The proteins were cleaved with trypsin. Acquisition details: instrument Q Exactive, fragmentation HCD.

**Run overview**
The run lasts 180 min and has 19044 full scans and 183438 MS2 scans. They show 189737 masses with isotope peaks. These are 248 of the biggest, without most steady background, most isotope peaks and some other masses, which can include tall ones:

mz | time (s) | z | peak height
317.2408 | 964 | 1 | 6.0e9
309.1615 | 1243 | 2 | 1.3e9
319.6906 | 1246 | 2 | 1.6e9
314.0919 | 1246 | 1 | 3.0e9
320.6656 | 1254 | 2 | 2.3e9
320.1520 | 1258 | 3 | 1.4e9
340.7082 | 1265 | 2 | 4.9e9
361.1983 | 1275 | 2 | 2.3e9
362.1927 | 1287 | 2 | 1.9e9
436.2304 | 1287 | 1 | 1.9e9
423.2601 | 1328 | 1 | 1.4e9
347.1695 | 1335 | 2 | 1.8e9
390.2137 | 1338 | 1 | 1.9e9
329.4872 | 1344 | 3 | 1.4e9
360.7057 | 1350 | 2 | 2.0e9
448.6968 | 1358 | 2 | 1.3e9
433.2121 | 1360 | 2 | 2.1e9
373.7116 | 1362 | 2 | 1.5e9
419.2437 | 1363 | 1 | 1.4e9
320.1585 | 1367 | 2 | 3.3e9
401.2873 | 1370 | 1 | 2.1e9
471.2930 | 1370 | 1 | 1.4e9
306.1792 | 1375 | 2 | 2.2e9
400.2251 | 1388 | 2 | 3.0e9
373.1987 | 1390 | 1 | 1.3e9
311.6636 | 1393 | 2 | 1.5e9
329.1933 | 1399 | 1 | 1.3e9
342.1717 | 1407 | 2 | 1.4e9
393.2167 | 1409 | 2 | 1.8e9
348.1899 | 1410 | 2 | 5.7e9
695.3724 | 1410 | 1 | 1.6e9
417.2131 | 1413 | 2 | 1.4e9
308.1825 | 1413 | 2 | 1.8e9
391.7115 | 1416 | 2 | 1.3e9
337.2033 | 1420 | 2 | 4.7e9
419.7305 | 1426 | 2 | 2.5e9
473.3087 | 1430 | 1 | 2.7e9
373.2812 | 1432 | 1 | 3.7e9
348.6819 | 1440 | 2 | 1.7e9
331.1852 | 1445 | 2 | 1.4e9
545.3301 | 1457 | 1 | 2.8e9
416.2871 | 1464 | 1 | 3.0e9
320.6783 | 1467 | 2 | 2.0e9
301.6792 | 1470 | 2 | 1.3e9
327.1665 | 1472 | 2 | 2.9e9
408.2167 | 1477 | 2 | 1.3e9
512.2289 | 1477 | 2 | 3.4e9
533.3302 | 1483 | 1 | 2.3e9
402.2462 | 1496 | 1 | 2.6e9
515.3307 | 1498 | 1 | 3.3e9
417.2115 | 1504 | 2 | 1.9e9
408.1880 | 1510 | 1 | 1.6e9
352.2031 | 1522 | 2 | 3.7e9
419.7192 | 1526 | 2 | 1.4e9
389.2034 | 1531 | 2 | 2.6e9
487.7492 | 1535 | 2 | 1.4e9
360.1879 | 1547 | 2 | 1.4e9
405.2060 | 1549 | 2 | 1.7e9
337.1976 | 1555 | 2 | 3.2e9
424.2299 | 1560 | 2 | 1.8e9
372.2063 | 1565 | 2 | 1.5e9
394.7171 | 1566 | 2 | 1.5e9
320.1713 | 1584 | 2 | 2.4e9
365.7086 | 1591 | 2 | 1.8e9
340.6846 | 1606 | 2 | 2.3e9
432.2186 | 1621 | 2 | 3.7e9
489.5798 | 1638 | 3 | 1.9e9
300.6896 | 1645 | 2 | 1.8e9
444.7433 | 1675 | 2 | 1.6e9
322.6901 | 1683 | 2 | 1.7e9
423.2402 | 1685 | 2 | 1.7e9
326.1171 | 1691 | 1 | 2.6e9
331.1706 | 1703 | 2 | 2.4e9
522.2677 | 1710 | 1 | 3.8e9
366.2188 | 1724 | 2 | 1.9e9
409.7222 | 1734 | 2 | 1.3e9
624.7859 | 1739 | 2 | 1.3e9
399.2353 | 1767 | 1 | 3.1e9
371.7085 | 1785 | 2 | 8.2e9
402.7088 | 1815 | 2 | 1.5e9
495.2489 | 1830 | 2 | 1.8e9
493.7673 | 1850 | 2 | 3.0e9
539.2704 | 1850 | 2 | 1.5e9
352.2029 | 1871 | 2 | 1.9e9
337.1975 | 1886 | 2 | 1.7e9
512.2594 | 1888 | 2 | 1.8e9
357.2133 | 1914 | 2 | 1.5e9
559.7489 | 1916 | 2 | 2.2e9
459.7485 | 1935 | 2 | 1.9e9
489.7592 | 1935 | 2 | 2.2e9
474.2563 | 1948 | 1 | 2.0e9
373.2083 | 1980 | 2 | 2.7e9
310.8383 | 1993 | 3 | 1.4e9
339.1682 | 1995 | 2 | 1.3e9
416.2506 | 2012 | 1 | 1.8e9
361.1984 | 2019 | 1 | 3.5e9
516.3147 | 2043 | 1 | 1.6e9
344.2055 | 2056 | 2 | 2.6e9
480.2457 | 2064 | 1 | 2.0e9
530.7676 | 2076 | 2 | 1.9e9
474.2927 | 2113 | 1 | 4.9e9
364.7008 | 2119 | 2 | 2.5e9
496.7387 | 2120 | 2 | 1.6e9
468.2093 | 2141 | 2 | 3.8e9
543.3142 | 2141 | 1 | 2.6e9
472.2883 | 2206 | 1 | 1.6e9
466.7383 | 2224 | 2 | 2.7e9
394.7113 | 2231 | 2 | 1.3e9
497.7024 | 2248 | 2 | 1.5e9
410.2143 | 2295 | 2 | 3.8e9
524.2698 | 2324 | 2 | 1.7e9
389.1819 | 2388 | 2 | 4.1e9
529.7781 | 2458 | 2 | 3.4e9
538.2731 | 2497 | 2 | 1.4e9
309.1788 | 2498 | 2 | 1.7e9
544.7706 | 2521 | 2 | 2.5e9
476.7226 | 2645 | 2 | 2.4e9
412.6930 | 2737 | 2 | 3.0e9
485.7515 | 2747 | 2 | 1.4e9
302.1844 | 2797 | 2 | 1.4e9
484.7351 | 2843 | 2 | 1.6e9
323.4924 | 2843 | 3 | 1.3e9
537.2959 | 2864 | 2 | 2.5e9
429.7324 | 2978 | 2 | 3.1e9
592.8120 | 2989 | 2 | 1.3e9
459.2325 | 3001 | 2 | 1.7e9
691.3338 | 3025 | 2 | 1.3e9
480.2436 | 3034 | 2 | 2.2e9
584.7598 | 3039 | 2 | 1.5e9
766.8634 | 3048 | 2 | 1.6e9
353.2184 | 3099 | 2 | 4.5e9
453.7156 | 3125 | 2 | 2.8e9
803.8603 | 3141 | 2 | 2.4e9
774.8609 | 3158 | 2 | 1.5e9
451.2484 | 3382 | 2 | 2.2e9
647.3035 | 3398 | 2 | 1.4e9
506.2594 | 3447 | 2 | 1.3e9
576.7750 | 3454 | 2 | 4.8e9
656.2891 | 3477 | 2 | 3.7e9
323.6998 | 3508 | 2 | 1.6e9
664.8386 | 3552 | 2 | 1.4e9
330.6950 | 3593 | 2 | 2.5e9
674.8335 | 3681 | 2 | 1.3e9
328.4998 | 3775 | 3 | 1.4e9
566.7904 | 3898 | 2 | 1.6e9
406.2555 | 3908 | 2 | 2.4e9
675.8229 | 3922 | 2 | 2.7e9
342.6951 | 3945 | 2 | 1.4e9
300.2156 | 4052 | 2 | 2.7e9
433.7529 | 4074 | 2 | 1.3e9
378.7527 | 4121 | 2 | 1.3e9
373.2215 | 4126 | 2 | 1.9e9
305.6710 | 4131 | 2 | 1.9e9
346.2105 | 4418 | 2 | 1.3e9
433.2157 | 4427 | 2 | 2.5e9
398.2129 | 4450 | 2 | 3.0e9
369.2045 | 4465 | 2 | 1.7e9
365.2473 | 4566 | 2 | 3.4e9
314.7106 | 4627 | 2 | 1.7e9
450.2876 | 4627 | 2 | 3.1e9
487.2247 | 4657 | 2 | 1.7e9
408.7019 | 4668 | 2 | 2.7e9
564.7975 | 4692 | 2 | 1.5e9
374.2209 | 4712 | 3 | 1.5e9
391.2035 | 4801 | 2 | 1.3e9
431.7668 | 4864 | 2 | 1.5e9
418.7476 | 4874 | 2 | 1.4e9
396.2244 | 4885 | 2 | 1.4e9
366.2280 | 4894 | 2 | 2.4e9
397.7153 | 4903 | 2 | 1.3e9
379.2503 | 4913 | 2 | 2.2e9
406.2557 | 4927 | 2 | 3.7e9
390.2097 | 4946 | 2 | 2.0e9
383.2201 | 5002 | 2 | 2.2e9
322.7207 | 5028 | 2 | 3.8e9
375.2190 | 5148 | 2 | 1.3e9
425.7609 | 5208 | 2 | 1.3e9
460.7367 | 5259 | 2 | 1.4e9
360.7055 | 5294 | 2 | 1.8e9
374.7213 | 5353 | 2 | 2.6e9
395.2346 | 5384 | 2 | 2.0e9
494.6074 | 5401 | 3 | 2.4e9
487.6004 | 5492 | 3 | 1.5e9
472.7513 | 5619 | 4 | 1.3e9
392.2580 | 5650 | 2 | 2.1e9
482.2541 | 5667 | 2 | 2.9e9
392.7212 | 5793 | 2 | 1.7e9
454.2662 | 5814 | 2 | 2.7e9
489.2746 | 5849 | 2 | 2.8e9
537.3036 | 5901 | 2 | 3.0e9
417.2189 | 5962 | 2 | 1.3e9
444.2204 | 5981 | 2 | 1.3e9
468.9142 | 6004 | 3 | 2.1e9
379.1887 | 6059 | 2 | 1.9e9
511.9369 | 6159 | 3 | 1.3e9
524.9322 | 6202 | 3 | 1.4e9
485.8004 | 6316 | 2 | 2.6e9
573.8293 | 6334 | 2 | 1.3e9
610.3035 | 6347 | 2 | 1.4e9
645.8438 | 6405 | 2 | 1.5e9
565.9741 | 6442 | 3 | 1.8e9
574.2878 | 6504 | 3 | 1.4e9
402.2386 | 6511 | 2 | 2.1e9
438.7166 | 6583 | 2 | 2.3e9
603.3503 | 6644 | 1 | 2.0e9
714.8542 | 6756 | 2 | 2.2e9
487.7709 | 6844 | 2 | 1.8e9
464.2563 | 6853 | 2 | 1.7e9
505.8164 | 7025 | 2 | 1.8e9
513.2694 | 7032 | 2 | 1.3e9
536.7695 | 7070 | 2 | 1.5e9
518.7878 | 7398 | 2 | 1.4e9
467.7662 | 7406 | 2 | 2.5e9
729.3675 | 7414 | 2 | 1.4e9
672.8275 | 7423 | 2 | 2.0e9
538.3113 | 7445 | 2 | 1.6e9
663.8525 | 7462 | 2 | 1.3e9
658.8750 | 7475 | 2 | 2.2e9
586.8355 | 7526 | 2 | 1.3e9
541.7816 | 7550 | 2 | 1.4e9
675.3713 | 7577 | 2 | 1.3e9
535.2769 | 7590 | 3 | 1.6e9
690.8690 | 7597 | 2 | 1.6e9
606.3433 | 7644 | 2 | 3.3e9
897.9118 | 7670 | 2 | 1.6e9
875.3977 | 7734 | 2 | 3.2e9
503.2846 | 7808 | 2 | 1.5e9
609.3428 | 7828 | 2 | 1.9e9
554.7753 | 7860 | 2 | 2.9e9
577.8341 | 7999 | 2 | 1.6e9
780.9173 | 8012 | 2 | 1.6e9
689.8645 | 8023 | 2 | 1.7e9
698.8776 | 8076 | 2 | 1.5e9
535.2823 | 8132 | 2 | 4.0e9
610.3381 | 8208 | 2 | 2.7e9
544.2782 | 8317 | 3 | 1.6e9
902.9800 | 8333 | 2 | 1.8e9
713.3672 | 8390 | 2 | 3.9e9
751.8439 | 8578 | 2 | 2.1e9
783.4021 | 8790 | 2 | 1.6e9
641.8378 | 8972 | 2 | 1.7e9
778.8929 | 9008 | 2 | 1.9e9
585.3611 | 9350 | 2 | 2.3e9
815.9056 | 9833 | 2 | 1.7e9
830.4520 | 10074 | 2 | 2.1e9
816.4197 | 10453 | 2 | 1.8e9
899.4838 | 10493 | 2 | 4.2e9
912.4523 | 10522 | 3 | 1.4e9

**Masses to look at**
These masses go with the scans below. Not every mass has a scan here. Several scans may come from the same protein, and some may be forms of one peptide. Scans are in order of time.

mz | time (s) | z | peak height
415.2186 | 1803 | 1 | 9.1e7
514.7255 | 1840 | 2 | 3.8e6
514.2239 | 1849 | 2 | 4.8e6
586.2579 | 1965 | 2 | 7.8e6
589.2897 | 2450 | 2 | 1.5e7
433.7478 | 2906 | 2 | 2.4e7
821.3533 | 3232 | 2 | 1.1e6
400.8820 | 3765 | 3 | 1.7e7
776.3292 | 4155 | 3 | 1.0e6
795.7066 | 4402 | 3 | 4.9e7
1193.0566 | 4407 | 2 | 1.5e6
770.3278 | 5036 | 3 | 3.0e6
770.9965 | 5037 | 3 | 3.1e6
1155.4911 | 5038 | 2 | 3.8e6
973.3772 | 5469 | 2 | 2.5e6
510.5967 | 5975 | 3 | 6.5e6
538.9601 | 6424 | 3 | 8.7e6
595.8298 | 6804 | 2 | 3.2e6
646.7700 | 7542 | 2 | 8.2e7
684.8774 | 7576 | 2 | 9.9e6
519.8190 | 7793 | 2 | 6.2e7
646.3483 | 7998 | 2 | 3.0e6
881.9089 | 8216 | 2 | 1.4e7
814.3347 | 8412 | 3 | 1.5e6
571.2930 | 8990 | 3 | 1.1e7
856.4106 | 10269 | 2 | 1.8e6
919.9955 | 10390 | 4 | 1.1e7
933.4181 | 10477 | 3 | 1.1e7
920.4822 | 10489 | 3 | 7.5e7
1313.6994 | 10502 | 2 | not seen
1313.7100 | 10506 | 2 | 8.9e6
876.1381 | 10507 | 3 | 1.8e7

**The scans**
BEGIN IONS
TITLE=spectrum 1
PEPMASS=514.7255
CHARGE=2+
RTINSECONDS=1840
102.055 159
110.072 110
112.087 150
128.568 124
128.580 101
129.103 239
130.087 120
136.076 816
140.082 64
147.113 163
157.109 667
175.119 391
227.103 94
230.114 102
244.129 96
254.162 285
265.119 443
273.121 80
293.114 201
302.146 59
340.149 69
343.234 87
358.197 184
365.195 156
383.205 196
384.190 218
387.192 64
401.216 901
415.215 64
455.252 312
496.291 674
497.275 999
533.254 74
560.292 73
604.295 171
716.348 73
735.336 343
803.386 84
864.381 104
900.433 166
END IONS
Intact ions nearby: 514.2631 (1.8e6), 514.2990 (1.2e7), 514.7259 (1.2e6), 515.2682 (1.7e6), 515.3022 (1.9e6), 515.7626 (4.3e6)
Sequence: YEMAEQEK selected as M+1
Estimated confidence: very strong, 99%
Close rivals: -
Protein: Sarcolemmal membrane-associated protein (SLMAP, A0A8V1A752)
Labelled peaks: y1 at 147.113 | y4 at 533.254 | y5 at 604.295 | y6 at 735.336 | y7 at 864.381 | b2 at 293.114 | y1-H2O at 129.103 | y1-NH3 at 130.087 | y3-NH3 at 387.192 | a2 at 265.119 | E immonium at 102.055 | Y immonium at 136.076

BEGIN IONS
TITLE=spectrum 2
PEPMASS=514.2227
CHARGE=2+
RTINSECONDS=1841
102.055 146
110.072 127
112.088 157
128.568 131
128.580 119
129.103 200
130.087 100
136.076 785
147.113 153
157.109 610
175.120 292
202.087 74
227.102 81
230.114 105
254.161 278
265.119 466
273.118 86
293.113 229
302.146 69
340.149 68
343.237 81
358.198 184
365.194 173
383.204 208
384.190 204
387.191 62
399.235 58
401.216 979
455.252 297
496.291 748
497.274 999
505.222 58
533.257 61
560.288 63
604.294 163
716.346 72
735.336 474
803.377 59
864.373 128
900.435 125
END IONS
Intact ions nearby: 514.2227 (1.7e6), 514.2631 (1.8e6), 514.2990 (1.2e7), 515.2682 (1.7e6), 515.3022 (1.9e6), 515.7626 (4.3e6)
Sequence: YEMAEQEK
Estimated confidence: strong, 95%
Close rivals: -
Protein: Sarcolemmal membrane-associated protein (SLMAP, A0A8V1A752)
Labelled peaks: y1 at 147.113 | y4 at 533.257 | y5 at 604.294 | y6 at 735.336 | y7 at 864.373 | b2 at 293.113 | y1-H2O at 129.103 | y1-NH3 at 130.087 | y3-NH3 at 387.191 | a2 at 265.119 | precursor-H2O 2+ at 505.222 | E immonium at 102.055 | Y immonium at 136.076

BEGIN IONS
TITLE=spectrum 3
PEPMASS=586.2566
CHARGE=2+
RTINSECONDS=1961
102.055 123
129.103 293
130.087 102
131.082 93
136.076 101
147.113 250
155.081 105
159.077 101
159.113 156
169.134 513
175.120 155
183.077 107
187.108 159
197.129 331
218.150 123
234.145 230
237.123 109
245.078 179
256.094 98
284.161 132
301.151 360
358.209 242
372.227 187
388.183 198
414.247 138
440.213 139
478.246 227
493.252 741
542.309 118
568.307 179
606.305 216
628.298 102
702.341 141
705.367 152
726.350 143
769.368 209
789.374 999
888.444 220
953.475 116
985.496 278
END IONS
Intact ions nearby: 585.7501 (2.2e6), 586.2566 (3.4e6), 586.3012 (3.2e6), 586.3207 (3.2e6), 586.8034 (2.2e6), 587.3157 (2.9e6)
Sequence: ASDEYQGVM(ox)R
Estimated confidence: strong, 90%
Close rivals: -
Protein: N-acetylgalactosamine-6-sulfatase (GALNS, A0A8V0XWJ8)
Labelled peaks: y1 at 175.120 | y4 at 478.246 | y5 at 606.305 | y6 at 769.368 | b2 at 159.077 | y4-CH4SO at 414.247 | y5-CH4SO at 542.309 | y6-CH4SO at 705.367 | b3-H2O at 256.094 | a2 at 131.082 | E immonium at 102.055 | Y immonium at 136.076

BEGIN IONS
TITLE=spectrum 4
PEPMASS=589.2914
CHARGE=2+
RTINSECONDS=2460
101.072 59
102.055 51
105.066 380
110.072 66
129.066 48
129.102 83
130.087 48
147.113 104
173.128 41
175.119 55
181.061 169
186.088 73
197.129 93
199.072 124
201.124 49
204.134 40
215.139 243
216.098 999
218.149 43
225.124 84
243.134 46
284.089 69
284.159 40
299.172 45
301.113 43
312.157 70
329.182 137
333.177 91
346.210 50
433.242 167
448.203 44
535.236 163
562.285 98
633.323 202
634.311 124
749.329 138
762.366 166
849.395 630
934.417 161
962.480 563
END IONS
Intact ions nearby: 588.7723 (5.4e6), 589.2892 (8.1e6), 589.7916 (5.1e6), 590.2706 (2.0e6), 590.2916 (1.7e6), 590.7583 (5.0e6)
Sequence: SQLSEAESQAK
Estimated confidence: strong, 90%
Close rivals: -
Protein: Sarcolemmal membrane-associated protein (SLMAP, A0A8V1A752)
Labelled peaks: y1 at 147.113 | y2 at 218.149 | y3 at 346.210 | y4 at 433.242 | y5 at 562.285 | y6 at 633.323 | y7 at 762.366 | y8 at 849.395 | y9 at 962.480 | b2 at 216.098 | b3 at 329.182 | y1-H2O at 129.102 | y1-NH3 at 130.087 | y2-NH3 at 201.124 | b2-NH3 at 199.072 | b3-NH3 at 312.157 | Q immonium at 101.072 | E immonium at 102.055

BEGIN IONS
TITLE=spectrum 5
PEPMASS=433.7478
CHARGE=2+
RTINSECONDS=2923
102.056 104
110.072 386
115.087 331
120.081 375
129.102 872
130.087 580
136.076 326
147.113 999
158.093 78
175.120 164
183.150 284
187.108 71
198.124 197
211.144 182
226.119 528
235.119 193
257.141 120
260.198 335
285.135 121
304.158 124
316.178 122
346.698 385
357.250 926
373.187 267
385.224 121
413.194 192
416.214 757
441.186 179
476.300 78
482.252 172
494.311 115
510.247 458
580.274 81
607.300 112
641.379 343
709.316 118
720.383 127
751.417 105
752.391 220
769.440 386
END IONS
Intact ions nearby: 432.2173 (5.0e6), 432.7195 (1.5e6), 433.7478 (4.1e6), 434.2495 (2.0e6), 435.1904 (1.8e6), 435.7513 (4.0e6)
Sequence: PQFHPLK
Estimated confidence: very strong, 99%
Close rivals: -
Protein: N-acetylgalactosamine-6-sulfatase (GALNS, A0A8V0XWJ8)
Labelled peaks: y1 at 147.113 | y2 at 260.198 | y3 at 357.250 | y4 at 494.311 | y5 at 641.379 | y6 at 769.440 | y6 2+ at 385.224 | b2 at 226.119 | b3 at 373.187 | b4 at 510.247 | b5 at 607.300 | b6 at 720.383 | y1-H2O at 129.102 | y1-NH3 at 130.087 | y4-H2O at 476.300 | a2 at 198.124 | a4 at 482.252 | int PL-CO at 183.150 | int PL at 211.144 | int HP at 235.119 | int FH-CO at 257.141 | int FH at 285.135 | int QFH at 413.194 | H immonium at 110.072 | F immonium at 120.081

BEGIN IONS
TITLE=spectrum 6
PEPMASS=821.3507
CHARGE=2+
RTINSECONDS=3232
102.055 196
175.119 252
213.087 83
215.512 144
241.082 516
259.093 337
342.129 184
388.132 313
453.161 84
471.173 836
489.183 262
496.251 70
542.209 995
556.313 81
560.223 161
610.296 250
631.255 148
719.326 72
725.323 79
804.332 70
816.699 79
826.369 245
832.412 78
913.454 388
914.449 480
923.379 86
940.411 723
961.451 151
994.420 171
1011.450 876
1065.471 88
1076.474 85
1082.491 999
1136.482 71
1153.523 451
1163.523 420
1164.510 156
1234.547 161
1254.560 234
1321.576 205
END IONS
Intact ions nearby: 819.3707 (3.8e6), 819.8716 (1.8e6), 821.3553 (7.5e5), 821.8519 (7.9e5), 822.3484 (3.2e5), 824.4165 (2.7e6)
Sequence: (ac)-SEETAAANTDNSYAR
Estimated confidence: very strong, 99%
Close rivals: -
Protein: Sprouty related EVH1 domain containing 1 (SPRED1, A0A3Q2U2F6)
Labelled peaks: y1 at 175.119 | y4 at 496.251 | y5 at 610.296 | y6 at 725.323 | y7 at 826.369 | y8 at 940.411 | y9 at 1011.450 | y10 at 1082.491 | y11 at 1153.523 | y12 at 1254.560 | b2 at 259.093 | b3 at 388.132 | b4 at 489.183 | b5 at 560.223 | b6 at 631.255 | y8-NH3 at 923.379 | y9-NH3 at 994.420 | y10-NH3 at 1065.471 | b2-H2O at 241.082 | b4-H2O at 471.173 | b5-H2O at 542.209 | a1 at 102.055

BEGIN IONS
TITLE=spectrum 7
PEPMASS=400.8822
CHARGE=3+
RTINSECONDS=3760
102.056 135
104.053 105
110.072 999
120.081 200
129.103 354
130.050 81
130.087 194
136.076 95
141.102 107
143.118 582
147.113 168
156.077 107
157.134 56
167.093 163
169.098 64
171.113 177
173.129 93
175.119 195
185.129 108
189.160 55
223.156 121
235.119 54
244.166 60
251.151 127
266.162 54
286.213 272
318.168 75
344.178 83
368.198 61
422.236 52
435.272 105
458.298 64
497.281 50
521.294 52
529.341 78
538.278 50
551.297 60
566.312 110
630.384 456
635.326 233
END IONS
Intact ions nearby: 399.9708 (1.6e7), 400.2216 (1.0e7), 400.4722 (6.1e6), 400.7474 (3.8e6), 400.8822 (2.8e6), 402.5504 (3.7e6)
Sequence: HLALMPHPER
Estimated confidence: weak, 50%
Close rivals: HLAIMPHPER - weak, 50%
The sequence fits with Ile and with Leu.
Protein: Phosphoribosylformylglycinamidine synthase (Pfas, P35421, Drosophila melanogaster) (or a close relative)
Labelled peaks under the best match: y1 at 175.119 | y4 at 538.278 | y5 at 635.326 | y5 2+ at 318.168 | b2 at 251.151 | b4 at 435.272 | b5 at 566.312 | a2 at 223.156 | E immonium at 102.056 | M immonium at 104.053 | H immonium at 110.072

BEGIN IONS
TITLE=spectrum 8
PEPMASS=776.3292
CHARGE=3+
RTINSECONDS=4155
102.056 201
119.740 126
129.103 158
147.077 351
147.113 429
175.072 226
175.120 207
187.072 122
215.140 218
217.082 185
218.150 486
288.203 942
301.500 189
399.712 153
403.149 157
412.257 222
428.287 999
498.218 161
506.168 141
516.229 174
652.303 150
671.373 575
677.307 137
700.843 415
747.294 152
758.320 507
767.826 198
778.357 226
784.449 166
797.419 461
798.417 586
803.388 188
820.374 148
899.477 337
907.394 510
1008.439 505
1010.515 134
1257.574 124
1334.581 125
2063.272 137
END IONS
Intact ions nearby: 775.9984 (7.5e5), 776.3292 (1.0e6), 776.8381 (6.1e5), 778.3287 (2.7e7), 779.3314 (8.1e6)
Sequence: SSDDTTDAQM(ox)DDQDLNEPIAK selected as M+2
Estimated confidence: strong, 85%
Close rivals: -
Protein: Sarcolemmal membrane-associated protein (SLMAP, A0A8V1A752)
Labelled peaks: y1 at 147.113 | y2 at 218.150 | y4 at 428.287 | y6 at 671.373 | y7 at 784.449 | y8 at 899.477 | b2 at 175.072 | b5 at 506.168 | y1-H2O at 129.103 | y9-NH3 at 1010.515 | a2 at 147.077 | E immonium at 102.056

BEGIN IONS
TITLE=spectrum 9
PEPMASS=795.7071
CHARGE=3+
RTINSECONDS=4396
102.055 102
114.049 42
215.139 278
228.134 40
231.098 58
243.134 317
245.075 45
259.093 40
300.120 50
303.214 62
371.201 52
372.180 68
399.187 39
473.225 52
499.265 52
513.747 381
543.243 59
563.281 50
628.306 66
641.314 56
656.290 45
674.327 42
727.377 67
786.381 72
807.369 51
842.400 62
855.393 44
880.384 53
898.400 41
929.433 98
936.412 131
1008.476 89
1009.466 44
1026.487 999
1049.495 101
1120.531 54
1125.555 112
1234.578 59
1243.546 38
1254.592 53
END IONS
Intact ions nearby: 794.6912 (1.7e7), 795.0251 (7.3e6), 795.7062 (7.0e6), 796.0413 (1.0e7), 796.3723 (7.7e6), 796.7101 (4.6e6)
Sequence: LEETSVQENTEVPSDVEQSHK
Estimated confidence: very strong, 99%
Close rivals: -
Protein: Interferon gamma receptor 1 (B4XN22)
Labelled peaks: y3 at 371.201 | y4 at 499.265 | y5 at 628.306 | y6 at 727.377 | y7 at 842.400 | y8 at 929.433 | y9 at 1026.487 | y9 2+ at 513.747 | y10 at 1125.555 | y10 2+ at 563.281 | y11 at 1254.592 | b2 at 243.134 | b3 at 372.180 | b4 at 473.225 | y9-H2O at 1008.476 | y9-NH3 at 1009.466 | y15-NH3 2+ at 855.393 | b6-H2O at 641.314 | a2 at 215.139 | int VQ at 228.134 | int ET at 231.098 | int EE at 259.093 | int PSD at 300.120 | int VPSD at 399.187 | int PSDVEQ at 656.290 | E immonium at 102.055
Likely co-fragmented peptide: EDINAIEMEEDKR (2+, m/z 796.37): b2 at 245.075 | y2 at 303.214 | b5 at 543.243 | y6 at 807.369 | y7 at 936.412 | y8 at 1049.495 | y9 at 1120.531 | y10 at 1234.578

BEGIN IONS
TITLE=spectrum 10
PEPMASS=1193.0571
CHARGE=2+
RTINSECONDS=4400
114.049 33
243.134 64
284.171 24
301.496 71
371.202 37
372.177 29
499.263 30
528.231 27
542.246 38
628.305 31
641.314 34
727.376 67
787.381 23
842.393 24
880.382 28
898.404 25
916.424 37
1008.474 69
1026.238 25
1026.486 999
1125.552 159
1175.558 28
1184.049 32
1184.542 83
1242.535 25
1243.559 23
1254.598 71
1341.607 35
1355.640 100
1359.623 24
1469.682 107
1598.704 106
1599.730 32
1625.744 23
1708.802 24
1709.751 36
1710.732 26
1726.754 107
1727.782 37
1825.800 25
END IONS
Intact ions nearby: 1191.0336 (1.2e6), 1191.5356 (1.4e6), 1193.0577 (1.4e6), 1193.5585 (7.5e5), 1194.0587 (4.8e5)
The same neutral mass as scan 9, in a different charge state and at about the same time. Shared peaks include that scan's y3, y4, y5, y6, y7, y9, y10 and y11.
Sequence: LEETSVQENTEVPSDVEQSHK
Estimated confidence: very strong, 99%
Close rivals: -
Protein: Interferon gamma receptor 1 (B4XN22)
Labelled peaks: y2 at 284.171 | y3 at 371.202 | y4 at 499.263 | y5 at 628.305 | y6 at 727.376 | y7 at 842.393 | y9 at 1026.486 | y10 at 1125.552 | y11 at 1254.598 | y12 at 1355.640 | y13 at 1469.682 | y14 at 1598.704 | y15 at 1726.754 | b2 at 243.134 | b3 at 372.177 | b7 at 787.381 | b8 at 916.424 | b12 at 1359.623 | y9-H2O at 1008.474 | y15-H2O at 1708.802 | y15-NH3 at 1709.751 | b5-H2O at 542.246 | b6-H2O at 641.314 | b8-H2O at 898.404 | b11-H2O at 1242.535 | b12-H2O at 1341.607 | precursor-H2O 2+ at 1184.049 | precursor-NH3 2+ at 1184.542 | int PSDVE at 528.231

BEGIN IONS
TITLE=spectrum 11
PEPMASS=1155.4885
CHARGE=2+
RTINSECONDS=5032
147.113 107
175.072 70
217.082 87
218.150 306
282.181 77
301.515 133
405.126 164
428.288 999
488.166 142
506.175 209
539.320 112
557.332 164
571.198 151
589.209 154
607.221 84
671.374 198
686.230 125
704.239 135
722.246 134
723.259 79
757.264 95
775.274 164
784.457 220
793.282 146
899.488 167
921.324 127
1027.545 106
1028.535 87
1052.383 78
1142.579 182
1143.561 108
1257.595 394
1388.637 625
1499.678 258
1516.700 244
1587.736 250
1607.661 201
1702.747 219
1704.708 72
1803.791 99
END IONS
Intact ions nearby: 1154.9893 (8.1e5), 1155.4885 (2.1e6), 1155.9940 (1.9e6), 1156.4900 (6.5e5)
Sequence: SSDDTTDAQMDDQDLNEPIAK selected as M+1
Estimated confidence: strong, 95%
Close rivals: -
Protein: Sarcolemmal membrane-associated protein (SLMAP, A0A8V1A752)
Labelled peaks: y1 at 147.113 | y2 at 218.150 | y4 at 428.288 | y5 at 557.332 | y6 at 671.374 | y7 at 784.457 | y8 at 899.488 | y9 at 1027.545 | y10 at 1142.579 | y11 at 1257.595 | y12 at 1388.637 | y13 at 1516.700 | y14 at 1587.736 | y15 at 1702.747 | y16 at 1803.791 | b2 at 175.072 | b4 at 405.126 | b5 at 506.175 | b6 at 607.221 | b7 at 722.246 | b8 at 793.282 | b10 at 1052.383 | y5-H2O at 539.320 | y13-NH3 at 1499.678 | b5-H2O at 488.166 | b6-H2O at 589.209 | b7-H2O at 704.239 | b8-H2O at 775.274 | int DT at 217.082 | int PIA at 282.181

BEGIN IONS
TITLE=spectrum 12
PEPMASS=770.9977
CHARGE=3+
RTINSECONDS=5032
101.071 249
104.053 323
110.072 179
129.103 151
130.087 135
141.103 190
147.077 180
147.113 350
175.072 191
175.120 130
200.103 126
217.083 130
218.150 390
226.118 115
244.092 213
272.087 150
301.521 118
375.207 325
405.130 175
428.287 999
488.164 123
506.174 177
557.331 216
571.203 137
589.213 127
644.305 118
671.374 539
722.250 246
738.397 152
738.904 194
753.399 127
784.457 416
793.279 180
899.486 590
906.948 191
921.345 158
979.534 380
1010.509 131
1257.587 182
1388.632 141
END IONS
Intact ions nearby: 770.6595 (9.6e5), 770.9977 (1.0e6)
Sequence: SSDDTTDAQMDDQDLNEPIAK selected as M+2
Estimated confidence: strong, 95%
Close rivals: -
Protein: Sarcolemmal membrane-associated protein (SLMAP, A0A8V1A752)
Labelled peaks: y1 at 147.113 | y2 at 218.150 | y4 at 428.287 | y5 at 557.331 | y6 at 671.374 | y7 at 784.457 | y8 at 899.486 | y12 at 1388.632 | b2 at 175.072 | b4 at 405.130 | b5 at 506.174 | b7 at 722.250 | b8 at 793.279 | b9 at 921.345 | y1-H2O at 129.103 | y1-NH3 at 130.087 | y9-NH3 at 1010.509 | b3-H2O at 272.087 | b5-H2O at 488.164 | b6-H2O at 589.213 | a2 at 147.077 | int AQ at 200.103 | int DT at 217.083 | int DQ at 244.092 | Q immonium at 101.071 | M immonium at 104.053

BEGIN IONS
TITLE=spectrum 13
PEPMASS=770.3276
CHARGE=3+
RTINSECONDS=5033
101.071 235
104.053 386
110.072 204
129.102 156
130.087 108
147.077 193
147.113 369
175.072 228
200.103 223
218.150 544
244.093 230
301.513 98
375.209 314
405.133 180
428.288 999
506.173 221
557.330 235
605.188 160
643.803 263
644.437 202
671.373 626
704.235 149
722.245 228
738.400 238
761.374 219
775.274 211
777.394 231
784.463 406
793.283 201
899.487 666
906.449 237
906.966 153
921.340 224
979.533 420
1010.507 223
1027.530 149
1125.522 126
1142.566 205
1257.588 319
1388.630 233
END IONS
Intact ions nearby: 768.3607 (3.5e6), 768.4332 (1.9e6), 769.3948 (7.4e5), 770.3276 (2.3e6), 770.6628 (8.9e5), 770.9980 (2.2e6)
Sequence: SSDDTTDAQMDDQDLNEPIAK
Estimated confidence: strong, 95%
Close rivals: -
Protein: Sarcolemmal membrane-associated protein (SLMAP, A0A8V1A752)
Labelled peaks: y1 at 147.113 | y2 at 218.150 | y4 at 428.288 | y5 at 557.330 | y6 at 671.373 | y7 at 784.463 | y8 at 899.487 | y9 at 1027.530 | y10 at 1142.566 | y11 at 1257.588 | y12 at 1388.630 | b2 at 175.072 | b5 at 506.173 | b7 at 722.245 | b8 at 793.283 | b9 at 921.340 | y1-H2O at 129.102 | y1-NH3 at 130.087 | y9-NH3 at 1010.507 | y10-NH3 at 1125.522 | b7-H2O at 704.235 | b8-H2O at 775.274 | a2 at 147.077 | int AQ at 200.103 | int DQ at 244.093 | Q immonium at 101.071 | M immonium at 104.053

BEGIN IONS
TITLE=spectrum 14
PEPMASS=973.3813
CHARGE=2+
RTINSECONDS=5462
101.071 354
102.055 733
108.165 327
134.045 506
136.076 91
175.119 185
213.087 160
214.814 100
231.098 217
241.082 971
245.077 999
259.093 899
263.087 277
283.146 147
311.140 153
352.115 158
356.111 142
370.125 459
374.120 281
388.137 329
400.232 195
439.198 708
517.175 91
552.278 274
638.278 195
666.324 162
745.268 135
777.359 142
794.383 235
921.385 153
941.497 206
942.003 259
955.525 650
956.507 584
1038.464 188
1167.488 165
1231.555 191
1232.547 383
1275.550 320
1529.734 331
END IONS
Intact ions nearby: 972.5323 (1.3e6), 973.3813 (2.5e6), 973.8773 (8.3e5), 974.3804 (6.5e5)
Sequence: YFQINQDEEEEEEED
Estimated confidence: strong, 95%
Close rivals: -
Protein: Large ribosomal subunit protein eL22 (RPL22, Q98TF8)
Labelled peaks: y1 at 134.045 | y2 at 263.087 | b2 at 311.140 | b3 at 439.198 | b4 at 552.278 | b5 at 666.324 | b6 at 794.383 | b8 at 1038.464 | b9 at 1167.488 | y2-H2O at 245.077 | y3-H2O at 374.120 | b6-NH3 at 777.359 | a2 at 283.146 | int EEE-H2O at 370.125 | int EEE at 388.137 | int EEEE at 517.175 | Q immonium at 101.071 | E immonium at 102.055 | Y immonium at 136.076

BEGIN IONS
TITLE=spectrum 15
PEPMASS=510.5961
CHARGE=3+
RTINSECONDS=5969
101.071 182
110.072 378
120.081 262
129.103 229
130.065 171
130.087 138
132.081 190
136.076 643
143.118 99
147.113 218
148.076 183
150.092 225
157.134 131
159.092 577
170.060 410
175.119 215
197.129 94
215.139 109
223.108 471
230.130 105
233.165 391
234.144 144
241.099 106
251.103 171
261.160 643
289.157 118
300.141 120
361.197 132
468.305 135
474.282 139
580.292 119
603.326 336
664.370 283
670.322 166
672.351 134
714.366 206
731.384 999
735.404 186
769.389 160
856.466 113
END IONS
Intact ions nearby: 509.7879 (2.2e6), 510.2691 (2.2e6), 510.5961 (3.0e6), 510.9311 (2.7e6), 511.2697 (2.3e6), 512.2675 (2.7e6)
Sequence: WAIDATHAPVYASK
Estimated confidence: strong, 90%
Close rivals: -
Protein: N-acetylgalactosamine-6-sulfatase (GALNS, A0A8V0XWJ8)
Labelled peaks: y1 at 147.113 | y2 at 234.144 | y6 at 664.370 | y7 at 735.404 | y11 2+ at 580.292 | y13 2+ at 672.351 | y1-H2O at 129.103 | y1-NH3 at 130.087 | a2 at 230.130 | H immonium at 110.072 | Y immonium at 136.076 | W immonium at 159.092

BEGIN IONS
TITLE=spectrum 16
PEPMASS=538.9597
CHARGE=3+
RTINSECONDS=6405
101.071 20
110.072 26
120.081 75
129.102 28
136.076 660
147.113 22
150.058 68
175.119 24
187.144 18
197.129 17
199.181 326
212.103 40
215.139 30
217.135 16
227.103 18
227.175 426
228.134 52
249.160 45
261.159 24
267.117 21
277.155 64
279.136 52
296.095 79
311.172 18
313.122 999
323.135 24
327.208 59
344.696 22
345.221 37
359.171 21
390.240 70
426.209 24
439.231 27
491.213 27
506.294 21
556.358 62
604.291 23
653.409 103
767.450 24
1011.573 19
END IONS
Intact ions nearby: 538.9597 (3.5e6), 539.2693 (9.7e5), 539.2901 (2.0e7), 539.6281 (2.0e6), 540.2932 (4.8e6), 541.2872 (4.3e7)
Sequence: IPETYPFNPPK(cam)VR
Estimated confidence: weak, 40%
Close rivals: -
Protein: Ubiquitin-conjugating enzyme E2 K (UBE2K, P61086, Homo sapiens), if the peptide is right
Labelled peaks: y1 at 175.119 | y4 at 556.358 | y5 at 653.409 | y5 2+ at 327.208 | y6 at 767.450 | y8 at 1011.573 | y8 2+ at 506.294 | b5 at 604.291 | int PFN at 359.171 | int PETY at 491.213 | F immonium at 120.081 | Y immonium at 136.076

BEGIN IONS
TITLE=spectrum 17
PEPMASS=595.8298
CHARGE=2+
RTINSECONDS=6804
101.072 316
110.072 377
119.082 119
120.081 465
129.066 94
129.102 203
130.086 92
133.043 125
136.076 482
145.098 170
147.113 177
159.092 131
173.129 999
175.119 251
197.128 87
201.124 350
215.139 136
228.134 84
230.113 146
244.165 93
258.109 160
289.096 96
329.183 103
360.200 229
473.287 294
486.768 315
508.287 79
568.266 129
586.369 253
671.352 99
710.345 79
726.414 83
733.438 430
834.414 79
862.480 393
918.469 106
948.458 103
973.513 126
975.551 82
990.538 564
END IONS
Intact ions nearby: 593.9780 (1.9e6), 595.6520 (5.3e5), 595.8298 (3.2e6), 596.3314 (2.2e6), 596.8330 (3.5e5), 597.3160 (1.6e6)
Sequence: TVQEFLLANR
Estimated confidence: very strong, 99%
Close rivals: -
Protein: Sodium-dependent multivitamin transporter (SLC5A6, A0A8V0Y9C5)
Labelled peaks: y1 at 175.119 | y3 at 360.200 | y4 at 473.287 | y5 at 586.369 | y6 at 733.438 | y7 at 862.480 | y8 at 990.538 | b2 at 201.124 | b3 at 329.183 | y8-NH3 at 973.513 | y8-H2O 2+ at 486.768 | a2 at 173.129 | int VQ at 228.134 | int QE-CO at 230.113 | int QE at 258.109 | Q immonium at 101.072 | F immonium at 120.081

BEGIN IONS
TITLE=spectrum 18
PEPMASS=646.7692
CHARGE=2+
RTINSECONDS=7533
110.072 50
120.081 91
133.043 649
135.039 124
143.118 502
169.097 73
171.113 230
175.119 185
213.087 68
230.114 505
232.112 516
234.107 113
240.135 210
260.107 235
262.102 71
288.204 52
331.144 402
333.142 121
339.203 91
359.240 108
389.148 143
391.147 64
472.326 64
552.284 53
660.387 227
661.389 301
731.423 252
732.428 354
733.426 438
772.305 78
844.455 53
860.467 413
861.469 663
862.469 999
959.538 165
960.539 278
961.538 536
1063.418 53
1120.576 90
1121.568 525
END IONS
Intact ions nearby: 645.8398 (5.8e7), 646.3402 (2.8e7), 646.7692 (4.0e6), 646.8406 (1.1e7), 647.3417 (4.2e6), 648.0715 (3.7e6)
Sequence: HGFDEWFGSPN
Estimated confidence: very weak, 35%
Close rivals: -
Protein: N-acetylgalactosamine-6-sulfatase (GALNS, A0A8V0XWJ8), if the peptide is right
Labelled peaks: y2 at 230.114 | b6 at 772.305 | b9 at 1063.418 | y2-NH3 at 213.087 | H immonium at 110.072 | F immonium at 120.081

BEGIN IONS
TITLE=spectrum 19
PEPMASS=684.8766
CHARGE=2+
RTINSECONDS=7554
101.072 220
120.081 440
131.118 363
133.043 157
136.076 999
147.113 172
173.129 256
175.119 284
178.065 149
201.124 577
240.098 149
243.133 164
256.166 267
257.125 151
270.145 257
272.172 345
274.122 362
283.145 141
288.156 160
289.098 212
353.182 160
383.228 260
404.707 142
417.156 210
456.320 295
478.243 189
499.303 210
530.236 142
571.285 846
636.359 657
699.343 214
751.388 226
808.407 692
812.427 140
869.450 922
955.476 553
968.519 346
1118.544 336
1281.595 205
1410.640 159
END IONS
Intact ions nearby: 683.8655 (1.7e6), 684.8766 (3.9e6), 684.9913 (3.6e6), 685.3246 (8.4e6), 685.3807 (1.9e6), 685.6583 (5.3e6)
Sequence: SLSLVGLQPPSDR
Estimated confidence: very strong, 99%
Close rivals: -
Protein: N-acetylgalactosamine-6-sulfatase (GALNS, A0A8V0XWJ8)
Labelled peaks: y1 at 175.119 | y5 at 571.285 | y6 at 699.343 | y7 at 812.427 | y8 at 869.450 | y9 at 968.519 | b2 at 201.124 | b3 at 288.156 | b3-H2O at 270.145 | b4-H2O at 383.228 | a2 at 173.129 | Q immonium at 101.072

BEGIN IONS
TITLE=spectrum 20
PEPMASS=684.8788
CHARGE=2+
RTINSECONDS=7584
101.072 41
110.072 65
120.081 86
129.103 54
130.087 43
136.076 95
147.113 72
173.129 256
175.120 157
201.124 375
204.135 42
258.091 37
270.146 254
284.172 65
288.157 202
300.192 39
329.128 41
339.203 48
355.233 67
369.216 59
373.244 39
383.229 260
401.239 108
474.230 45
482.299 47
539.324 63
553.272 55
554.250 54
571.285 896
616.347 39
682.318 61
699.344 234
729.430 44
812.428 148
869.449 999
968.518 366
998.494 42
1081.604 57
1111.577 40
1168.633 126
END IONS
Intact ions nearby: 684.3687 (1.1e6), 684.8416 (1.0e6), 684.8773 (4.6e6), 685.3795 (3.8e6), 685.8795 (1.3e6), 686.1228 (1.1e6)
Same precursor as scan 19. Recurring here: scan 19's b2, b3, y1, y5, y6, y7, y8 and y9.
Sequence: SLSLVGLQPPSDR
Estimated confidence: very strong, 99%
Close rivals: -
Protein: N-acetylgalactosamine-6-sulfatase (GALNS, A0A8V0XWJ8)
Labelled peaks: y1 at 175.120 | y4 at 474.230 | y5 at 571.285 | y6 at 699.344 | y7 at 812.428 | y8 at 869.449 | y9 at 968.518 | y10 at 1081.604 | y11 at 1168.633 | b2 at 201.124 | b3 at 288.157 | b4 at 401.239 | y5-H2O at 553.272 | y6-NH3 at 682.318 | b3-H2O at 270.146 | b4-H2O at 383.229 | b5-H2O at 482.299 | b6-H2O at 539.324 | a2 at 173.129 | a4 at 373.244 | int SLV at 300.192 | int LQP at 339.203 | Q immonium at 101.072

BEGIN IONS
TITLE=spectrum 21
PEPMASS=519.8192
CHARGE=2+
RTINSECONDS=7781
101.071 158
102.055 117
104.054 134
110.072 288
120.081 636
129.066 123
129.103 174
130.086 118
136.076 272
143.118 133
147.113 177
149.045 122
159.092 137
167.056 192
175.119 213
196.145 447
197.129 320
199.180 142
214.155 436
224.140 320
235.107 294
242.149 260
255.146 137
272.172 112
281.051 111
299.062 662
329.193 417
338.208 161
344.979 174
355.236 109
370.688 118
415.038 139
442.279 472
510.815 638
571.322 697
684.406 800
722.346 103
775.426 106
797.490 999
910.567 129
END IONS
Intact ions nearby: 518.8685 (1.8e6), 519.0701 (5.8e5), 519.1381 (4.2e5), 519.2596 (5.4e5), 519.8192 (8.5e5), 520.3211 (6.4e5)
Sequence: QLLLEIGPR
Estimated confidence: very strong, 99%
Close rivals: -
Protein: Phosphoribosylformylglycinamidine synthase (Pfas, P35421, Drosophila melanogaster)
Labelled peaks: y1 at 175.119 | y2 at 272.172 | y3 at 329.193 | y4 at 442.279 | y5 at 571.322 | y6 at 684.406 | y7 at 797.490 | y8 at 910.567 | b2 at 242.149 | b3 at 355.236 | y2-NH3 at 255.146 | b2-H2O at 224.140 | b3-NH3 at 338.208 | a1 at 101.071 | a2 at 214.155 | precursor-H2O 2+ at 510.815 | E immonium at 102.055

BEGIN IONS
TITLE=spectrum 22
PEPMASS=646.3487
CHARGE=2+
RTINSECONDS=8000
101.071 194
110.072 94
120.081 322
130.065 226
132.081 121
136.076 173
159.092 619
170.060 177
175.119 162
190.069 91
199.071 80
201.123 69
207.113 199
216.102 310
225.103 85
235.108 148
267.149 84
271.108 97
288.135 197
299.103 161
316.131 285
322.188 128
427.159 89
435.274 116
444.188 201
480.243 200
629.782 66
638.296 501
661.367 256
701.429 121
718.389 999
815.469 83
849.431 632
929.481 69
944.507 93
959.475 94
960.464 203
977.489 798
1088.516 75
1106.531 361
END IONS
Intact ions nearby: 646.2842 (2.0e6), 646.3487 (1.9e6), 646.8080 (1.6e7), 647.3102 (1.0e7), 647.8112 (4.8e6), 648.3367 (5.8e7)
Sequence: SFLENPLTAATK
Estimated confidence: strong, 85%
Close rivals: -
Protein: Grainyhead-like protein 1 homolog (GRHL1, Q9NZI5, Homo sapiens)
Labelled peaks: y7 at 701.429 | y8 at 815.469 | y9 at 944.507 | b2 at 235.108 | a2 at 207.113 | F immonium at 120.081
Likely co-fragmented peptide: WEQMGPELFR (2+, m/z 646.81): y1 at 175.119 | b2 at 316.131 | y2 at 322.188 | y3 at 435.274 | b3 at 444.188 | y5 at 661.367 | y6 at 718.389 | y7 at 849.431 | y8 at 977.489 | y9 at 1106.531

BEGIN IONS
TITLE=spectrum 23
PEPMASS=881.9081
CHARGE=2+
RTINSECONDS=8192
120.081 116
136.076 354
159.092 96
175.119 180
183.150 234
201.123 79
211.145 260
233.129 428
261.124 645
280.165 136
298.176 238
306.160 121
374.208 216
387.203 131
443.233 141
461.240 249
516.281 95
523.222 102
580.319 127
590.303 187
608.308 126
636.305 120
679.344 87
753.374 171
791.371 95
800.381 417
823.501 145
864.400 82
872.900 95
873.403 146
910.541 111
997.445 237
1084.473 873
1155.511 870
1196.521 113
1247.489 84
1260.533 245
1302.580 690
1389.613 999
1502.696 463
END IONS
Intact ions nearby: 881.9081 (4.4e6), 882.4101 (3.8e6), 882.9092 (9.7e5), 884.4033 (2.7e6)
Sequence: YPLSFASDEYQGVMR
Estimated confidence: very strong, 99%
Close rivals: -
Protein: N-acetylgalactosamine-6-sulfatase (GALNS, A0A8V0XWJ8)
Labelled peaks: y1 at 175.119 | y2 at 306.160 | y5 at 590.303 | y6 at 753.374 | y8 at 997.445 | y9 at 1084.473 | y10 at 1155.511 | y11 at 1302.580 | y12 at 1389.613 | y13 at 1502.696 | y14 2+ at 800.381 | b2 at 261.124 | b3 at 374.208 | b4 at 461.240 | b5 at 608.308 | b6 at 679.344 | y7-H2O at 864.400 | y14-H2O 2+ at 791.371 | b4-H2O at 443.233 | a2 at 233.129 | precursor-H2O 2+ at 872.900 | precursor-NH3 2+ at 873.403 | int PL-CO at 183.150 | int LS at 201.123 | int PL at 211.145 | int PLS-H2O at 280.165 | int PLS at 298.176 | int PLSFA at 516.281 | F immonium at 120.081 | Y immonium at 136.076

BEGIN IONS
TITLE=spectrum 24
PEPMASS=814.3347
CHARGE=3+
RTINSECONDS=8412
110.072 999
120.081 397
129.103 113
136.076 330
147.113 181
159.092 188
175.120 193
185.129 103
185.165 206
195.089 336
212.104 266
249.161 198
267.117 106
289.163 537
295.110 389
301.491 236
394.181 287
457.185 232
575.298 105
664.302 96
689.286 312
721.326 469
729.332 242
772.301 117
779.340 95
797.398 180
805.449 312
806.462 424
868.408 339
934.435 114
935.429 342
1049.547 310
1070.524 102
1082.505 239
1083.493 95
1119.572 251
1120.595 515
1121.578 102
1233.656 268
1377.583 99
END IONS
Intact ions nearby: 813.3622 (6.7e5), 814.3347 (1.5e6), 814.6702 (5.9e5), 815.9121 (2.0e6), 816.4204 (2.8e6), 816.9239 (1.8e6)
Sequence: HGFDEWFGSPN(deam)C(cam)HFGPYDNR selected as M+1
Estimated confidence: strong, 90%
Close rivals: -
Protein: N-acetylgalactosamine-6-sulfatase (GALNS, A0A8V0XWJ8)
Labelled peaks: y1 at 175.120 | y2 at 289.163 | y5 at 664.302 | y6 at 721.326 | y7 at 868.408 | y11 at 1377.583 | y11 2+ at 689.286 | b2 at 195.089 | b4 at 457.185 | b6 at 772.301 | H immonium at 110.072 | F immonium at 120.081 | Y immonium at 136.076 | W immonium at 159.092

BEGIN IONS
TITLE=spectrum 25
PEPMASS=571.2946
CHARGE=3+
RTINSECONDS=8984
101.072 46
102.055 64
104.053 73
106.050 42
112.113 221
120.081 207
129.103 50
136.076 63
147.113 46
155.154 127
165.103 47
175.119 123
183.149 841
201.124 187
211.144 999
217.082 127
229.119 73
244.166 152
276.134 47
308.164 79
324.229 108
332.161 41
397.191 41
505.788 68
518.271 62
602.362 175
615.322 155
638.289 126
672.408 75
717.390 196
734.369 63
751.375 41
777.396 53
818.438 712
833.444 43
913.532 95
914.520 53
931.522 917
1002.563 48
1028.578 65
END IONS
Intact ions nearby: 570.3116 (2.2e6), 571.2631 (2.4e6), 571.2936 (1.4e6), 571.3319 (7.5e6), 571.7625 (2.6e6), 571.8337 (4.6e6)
Sequence: EHNSLGIQVDDFIPK
Estimated confidence: strong, 90%
Close rivals: -
Protein: Sarcolemmal membrane-associated protein (SLMAP, A0A8V1A752)
Labelled peaks: y1 at 147.113 | y2 at 244.166 | y6 at 734.369 | y7 at 833.444 | b6 at 638.289 | b7 at 751.375 | y1-H2O at 129.103 | a1 at 102.055 | Q immonium at 101.072 | F immonium at 120.081

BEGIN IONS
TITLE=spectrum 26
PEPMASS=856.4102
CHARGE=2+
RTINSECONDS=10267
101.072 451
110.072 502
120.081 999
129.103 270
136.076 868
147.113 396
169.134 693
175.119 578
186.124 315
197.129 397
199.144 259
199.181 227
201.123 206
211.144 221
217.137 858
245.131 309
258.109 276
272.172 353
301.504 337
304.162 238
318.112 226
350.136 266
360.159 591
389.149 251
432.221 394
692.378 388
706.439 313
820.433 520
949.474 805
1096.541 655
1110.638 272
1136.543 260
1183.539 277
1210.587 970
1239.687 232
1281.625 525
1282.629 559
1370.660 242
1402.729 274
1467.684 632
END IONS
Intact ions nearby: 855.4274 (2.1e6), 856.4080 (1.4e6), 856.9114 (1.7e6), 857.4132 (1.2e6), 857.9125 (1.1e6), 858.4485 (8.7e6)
Sequence: IMDAANFEQFLQER
Estimated confidence: very strong, 99%
Close rivals: -
Protein: Large ribosomal subunit protein eL22 (RPL22, Q98TF8)
Labelled peaks: y1 at 175.119 | y2 at 304.162 | y3 at 432.221 | y5 at 692.378 | y6 at 820.433 | y7 at 949.474 | y8 at 1096.541 | y9 at 1210.587 | y10 at 1281.625 | y12 at 1467.684 | b2 at 245.131 | b3 at 360.159 | a2 at 217.137 | int EQ at 258.109 | int MDA at 318.112 | int MDAA at 389.149 | Q immonium at 101.072 | F immonium at 120.081 | y10 M+1 at 1282.629

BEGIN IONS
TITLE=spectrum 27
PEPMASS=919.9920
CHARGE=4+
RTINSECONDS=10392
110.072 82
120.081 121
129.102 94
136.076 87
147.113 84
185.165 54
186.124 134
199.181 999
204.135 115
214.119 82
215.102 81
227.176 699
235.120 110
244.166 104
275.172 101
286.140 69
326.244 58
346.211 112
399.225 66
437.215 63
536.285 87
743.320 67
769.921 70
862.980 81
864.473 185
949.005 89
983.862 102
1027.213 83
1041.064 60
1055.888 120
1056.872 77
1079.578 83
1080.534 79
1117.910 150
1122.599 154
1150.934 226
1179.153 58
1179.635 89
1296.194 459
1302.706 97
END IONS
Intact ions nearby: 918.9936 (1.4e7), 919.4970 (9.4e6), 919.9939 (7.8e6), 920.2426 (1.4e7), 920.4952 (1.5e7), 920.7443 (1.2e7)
Sequence: IIVDASEATSVPHIYAIGDITEGRPELTPTAIAAGK
Estimated confidence: strong, 90%
Close rivals: -
Protein: thioredoxin-disulfide reductase (NADPH) (TXNRD2, A0A8V1A0M7)
Labelled peaks: y1 at 147.113 | y2 at 204.135 | y3 at 275.172 | y4 at 346.211 | y17 2+ at 862.980 | y19 2+ at 949.005 | y21 2+ at 1041.064 | y22 2+ at 1122.599 | y23 2+ at 1179.153 | y25 2+ at 1296.194 | y25 3+ at 864.473 | y31 3+ at 1055.888 | y32 3+ at 1079.578 | y33 3+ at 1117.910 | y34 3+ at 1150.934 | b2 at 227.176 | b3 at 326.244 | y1-H2O at 129.102 | y2-H2O at 186.124 | a2 at 199.181 | int VD at 215.102 | int PH at 235.120 | int VDA at 286.140 | int IVDA at 399.225 | H immonium at 110.072 | Y immonium at 136.076

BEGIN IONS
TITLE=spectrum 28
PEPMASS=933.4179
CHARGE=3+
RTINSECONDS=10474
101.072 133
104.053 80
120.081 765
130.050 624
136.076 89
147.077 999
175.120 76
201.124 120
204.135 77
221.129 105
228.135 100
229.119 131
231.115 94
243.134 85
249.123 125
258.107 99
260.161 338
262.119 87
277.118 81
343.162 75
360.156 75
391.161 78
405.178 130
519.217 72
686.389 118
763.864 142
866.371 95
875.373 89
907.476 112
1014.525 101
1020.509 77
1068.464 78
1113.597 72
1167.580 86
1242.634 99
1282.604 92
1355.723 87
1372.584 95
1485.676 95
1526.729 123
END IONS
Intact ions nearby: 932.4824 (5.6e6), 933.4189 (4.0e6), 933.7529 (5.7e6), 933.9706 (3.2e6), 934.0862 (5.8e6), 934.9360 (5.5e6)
Sequence: FTLDC(cam)THPVEDGIMDAANFEQFLQ
Estimated confidence: strong, 90%
Close rivals: -
Protein: Large ribosomal subunit protein eL22 (RPL22, Q98TF8)
Labelled peaks: y1 at 147.077 | y2 at 260.161 | b2 at 249.123 | b7 at 875.373 | b12 at 1372.584 | b13 at 1485.676 | b15 2+ at 866.371 | y1-NH3 at 130.050 | y2-NH3 at 243.134 | b2-H2O at 231.115 | a2 at 221.129 | int LD-CO at 201.124 | int LD at 229.119 | int EQ at 258.107 | int NF at 262.119 | int FE at 277.118 | int NFE at 391.161 | int FEQ at 405.178 | int NFEQ at 519.217 | Q immonium at 101.072 | M immonium at 104.053 | F immonium at 120.081

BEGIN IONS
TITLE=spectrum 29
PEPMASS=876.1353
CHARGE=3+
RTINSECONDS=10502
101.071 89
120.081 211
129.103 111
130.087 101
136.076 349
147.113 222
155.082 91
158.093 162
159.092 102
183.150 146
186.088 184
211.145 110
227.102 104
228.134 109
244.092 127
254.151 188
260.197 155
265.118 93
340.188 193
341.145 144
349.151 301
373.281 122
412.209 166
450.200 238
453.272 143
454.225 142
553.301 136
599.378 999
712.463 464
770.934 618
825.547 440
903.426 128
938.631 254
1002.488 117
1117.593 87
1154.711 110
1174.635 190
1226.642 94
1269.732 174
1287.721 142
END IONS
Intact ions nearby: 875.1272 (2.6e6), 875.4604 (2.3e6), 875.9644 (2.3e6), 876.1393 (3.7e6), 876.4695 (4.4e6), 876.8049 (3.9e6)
Sequence: NAYTPQDIVGGIQDSEILLPELLK
Estimated confidence: very strong, 99%
Close rivals: -
Protein: N-acetylgalactosamine-6-sulfatase (GALNS, A0A8V0XWJ8)
Labelled peaks: y1 at 147.113 | y2 at 260.197 | y3 at 373.281 | y5 at 599.378 | y6 at 712.463 | y7 at 825.547 | y8 at 938.631 | y10 at 1154.711 | y11 at 1269.732 | b2 at 186.088 | b3 at 349.151 | b4 at 450.200 | b8 at 903.426 | b9 at 1002.488 | y1-H2O at 129.103 | y1-NH3 at 130.087 | a2 at 158.093 | int LP-CO at 183.150 | int LP at 211.145 | int PE at 227.102 | int GGI at 228.134 | int QD at 244.092 | int YT at 265.118 | int LPE at 340.188 | int PQD at 341.145 | int LLPE at 453.272 | int PQDIV at 553.301 | Q immonium at 101.071 | Y immonium at 136.076

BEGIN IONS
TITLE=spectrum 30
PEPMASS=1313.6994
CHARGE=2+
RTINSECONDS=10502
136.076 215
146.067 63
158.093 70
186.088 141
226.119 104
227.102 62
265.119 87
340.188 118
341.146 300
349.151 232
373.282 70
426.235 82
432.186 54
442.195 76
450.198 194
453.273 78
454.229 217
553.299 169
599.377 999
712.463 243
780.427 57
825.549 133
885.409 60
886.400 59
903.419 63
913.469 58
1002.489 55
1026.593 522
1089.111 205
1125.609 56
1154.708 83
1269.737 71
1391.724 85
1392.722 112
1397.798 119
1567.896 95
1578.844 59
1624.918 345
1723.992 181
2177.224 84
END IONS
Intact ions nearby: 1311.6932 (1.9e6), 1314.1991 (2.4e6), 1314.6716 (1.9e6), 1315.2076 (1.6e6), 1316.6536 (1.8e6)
Same neutral mass as scan 29, at another charge and at about the same time. Shared peaks include that scan's b8, b9, y3, y5, y6, y7, y10 and y11.
Sequence: NAYTPQDIVGGIQDSEILLPELLK
Estimated confidence: very strong, 99%
Close rivals: -
Protein: N-acetylgalactosamine-6-sulfatase (GALNS, A0A8V0XWJ8)
Labelled peaks: y3 at 373.282 | y5 at 599.377 | y6 at 712.463 | y7 at 825.549 | y10 at 1154.708 | y11 at 1269.737 | y12 at 1397.798 | y14 at 1567.896 | y15 at 1624.918 | y16 at 1723.992 | y20 at 2177.224 | y20 2+ at 1089.111 | b2 at 186.088 | b3 at 349.151 | b4 at 450.198 | b8 at 903.419 | b9 at 1002.489 | b4-H2O at 432.186 | b8-H2O at 885.409 | b8-NH3 at 886.400 | a2 at 158.093 | int PQ at 226.119 | int PE at 227.102 | int YT at 265.119 | int LPE at 340.188 | int PQD at 341.146 | int TPQD at 442.195 | int LLPE at 453.273 | int PQDI at 454.229 | int PQDIV at 553.299 | Y immonium at 136.076

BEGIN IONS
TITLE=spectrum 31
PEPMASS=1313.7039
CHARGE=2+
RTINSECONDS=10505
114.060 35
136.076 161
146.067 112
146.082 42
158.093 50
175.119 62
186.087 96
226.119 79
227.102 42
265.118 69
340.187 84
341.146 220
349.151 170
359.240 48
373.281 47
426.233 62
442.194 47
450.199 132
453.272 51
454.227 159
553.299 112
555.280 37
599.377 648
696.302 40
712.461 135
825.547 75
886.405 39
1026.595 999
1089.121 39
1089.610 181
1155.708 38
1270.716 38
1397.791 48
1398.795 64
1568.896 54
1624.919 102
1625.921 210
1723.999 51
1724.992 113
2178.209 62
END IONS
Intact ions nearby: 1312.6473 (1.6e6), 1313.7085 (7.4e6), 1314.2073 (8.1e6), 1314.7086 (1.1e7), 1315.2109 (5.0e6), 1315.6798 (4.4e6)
Same precursor as scan 30 and at about the same time. Shared peaks include scan 30's b4, y3, y5, y6, y7, y12, y15 and y16.
Sequence: NAYTPQDIVGGIQDSEILLPELLK
Estimated confidence: strong, 90%
Close rivals: -
Protein: N-acetylgalactosamine-6-sulfatase (GALNS, A0A8V0XWJ8)
Labelled peaks: y3 at 373.281 | y5 at 599.377 | y6 at 712.461 | y7 at 825.547 | y12 at 1397.791 | y15 at 1624.919 | y16 at 1723.999 | b2 at 186.087 | b3 at 349.151 | b4 at 450.199 | a2 at 158.093 | int LPE at 340.187 | int PQD at 341.146 | int TPQD at 442.194 | int LLPE at 453.272 | int PQDI at 454.227 | int PQDIV at 553.299 | Y immonium at 136.076 | y12 M+1 at 1398.795

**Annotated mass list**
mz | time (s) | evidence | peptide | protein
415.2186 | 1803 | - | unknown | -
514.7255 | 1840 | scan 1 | YEMAEQEK selected as M+1 | SLMAP
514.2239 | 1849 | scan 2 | YEMAEQEK | SLMAP
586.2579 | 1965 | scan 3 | ASDEYQGVM(ox)R | GALNS
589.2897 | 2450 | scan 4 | SQLSEAESQAK | SLMAP
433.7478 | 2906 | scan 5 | PQFHPLK | GALNS
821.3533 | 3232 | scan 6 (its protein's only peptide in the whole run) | (ac)-SEETAAANTDNSYAR | SPRED1 (rests on one peptide)
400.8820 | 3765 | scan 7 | HLALMPHPER (I or L uncertain) | Pfas (or a close relative)
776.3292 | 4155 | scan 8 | SSDDTTDAQM(ox)DDQDLNEPIAK selected as M+2 | SLMAP
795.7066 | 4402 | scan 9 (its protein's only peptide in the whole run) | LEETSVQENTEVPSDVEQSHK | Interferon gamma receptor 1 (B4XN22) (rests on one peptide)
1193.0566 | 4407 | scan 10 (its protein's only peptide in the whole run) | LEETSVQENTEVPSDVEQSHK | Interferon gamma receptor 1 (B4XN22) (rests on one peptide)
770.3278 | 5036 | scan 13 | SSDDTTDAQMDDQDLNEPIAK | SLMAP
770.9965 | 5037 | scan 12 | SSDDTTDAQMDDQDLNEPIAK selected as M+2 | SLMAP
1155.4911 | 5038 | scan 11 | SSDDTTDAQMDDQDLNEPIAK selected as M+1 | SLMAP
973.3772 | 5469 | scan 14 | YFQINQDEEEEEEED | RPL22
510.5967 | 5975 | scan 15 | WAIDATHAPVYASK | GALNS
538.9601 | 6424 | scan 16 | IPETYPFNPPK(cam)VR (only a guess) | UBE2K, if the peptide is right
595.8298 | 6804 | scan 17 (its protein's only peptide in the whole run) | TVQEFLLANR | SLC5A6 (rests on one peptide)
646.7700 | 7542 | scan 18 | HGFDEWFGSPN (only a guess) | GALNS, if the peptide is right
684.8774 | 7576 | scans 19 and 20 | SLSLVGLQPPSDR | GALNS
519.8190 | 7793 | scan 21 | QLLLEIGPR | Pfas
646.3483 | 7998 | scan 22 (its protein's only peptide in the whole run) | SFLENPLTAATK | GRHL1 (rests on one peptide)
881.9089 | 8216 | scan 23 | YPLSFASDEYQGVMR | GALNS
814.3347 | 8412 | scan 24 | HGFDEWFGSPN(deam)C(cam)HFGPYDNR selected as M+1 | GALNS
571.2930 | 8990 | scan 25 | EHNSLGIQVDDFIPK | SLMAP
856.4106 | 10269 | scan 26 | IMDAANFEQFLQER | RPL22
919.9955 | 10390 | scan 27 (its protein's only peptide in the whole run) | IIVDASEATSVPHIYAIGDITEGRPELTPTAIAAGK | TXNRD2 (rests on one peptide)
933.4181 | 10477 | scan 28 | FTLDC(cam)THPVEDGIMDAANFEQFLQ | RPL22
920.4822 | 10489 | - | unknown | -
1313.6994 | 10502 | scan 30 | NAYTPQDIVGGIQDSEILLPELLK | GALNS
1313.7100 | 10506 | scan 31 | NAYTPQDIVGGIQDSEILLPELLK | GALNS
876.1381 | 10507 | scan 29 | NAYTPQDIVGGIQDSEILLPELLK | GALNS

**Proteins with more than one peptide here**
- Scans 1, 2, 4, 8, 11, 12, 13 and 25: 4 peptides of Sarcolemmal membrane-associated protein (SLMAP, A0A8V1A752). These scans cover residues 391-405, 453-473, 733-743 and 763-770 of its 822 residues.
- Scans 3, 5, 15, 19, 20, 23, 24, 29, 30 and 31: 7 peptides of N-acetylgalactosamine-6-sulfatase (GALNS, A0A8V0XWJ8). These scans cover residues 96-119, 137-163, 221-234, 340-352 and 443-457 of its 547 residues. Scan 18 may belong here too.
- Scans 7 and 21: 2 peptides of Phosphoribosylformylglycinamidine synthase (Pfas, P35421, Drosophila melanogaster). These scans cover residues 85-93 and 1304-1313 of its 1354 residues. 1 of the peptides could also come from a close relative.
- Scans 14, 26 and 28: 3 peptides of Large ribosomal subunit protein eL22 (RPL22, Q98TF8). These scans cover residues 21-46 and 114-128 of its 128 residues.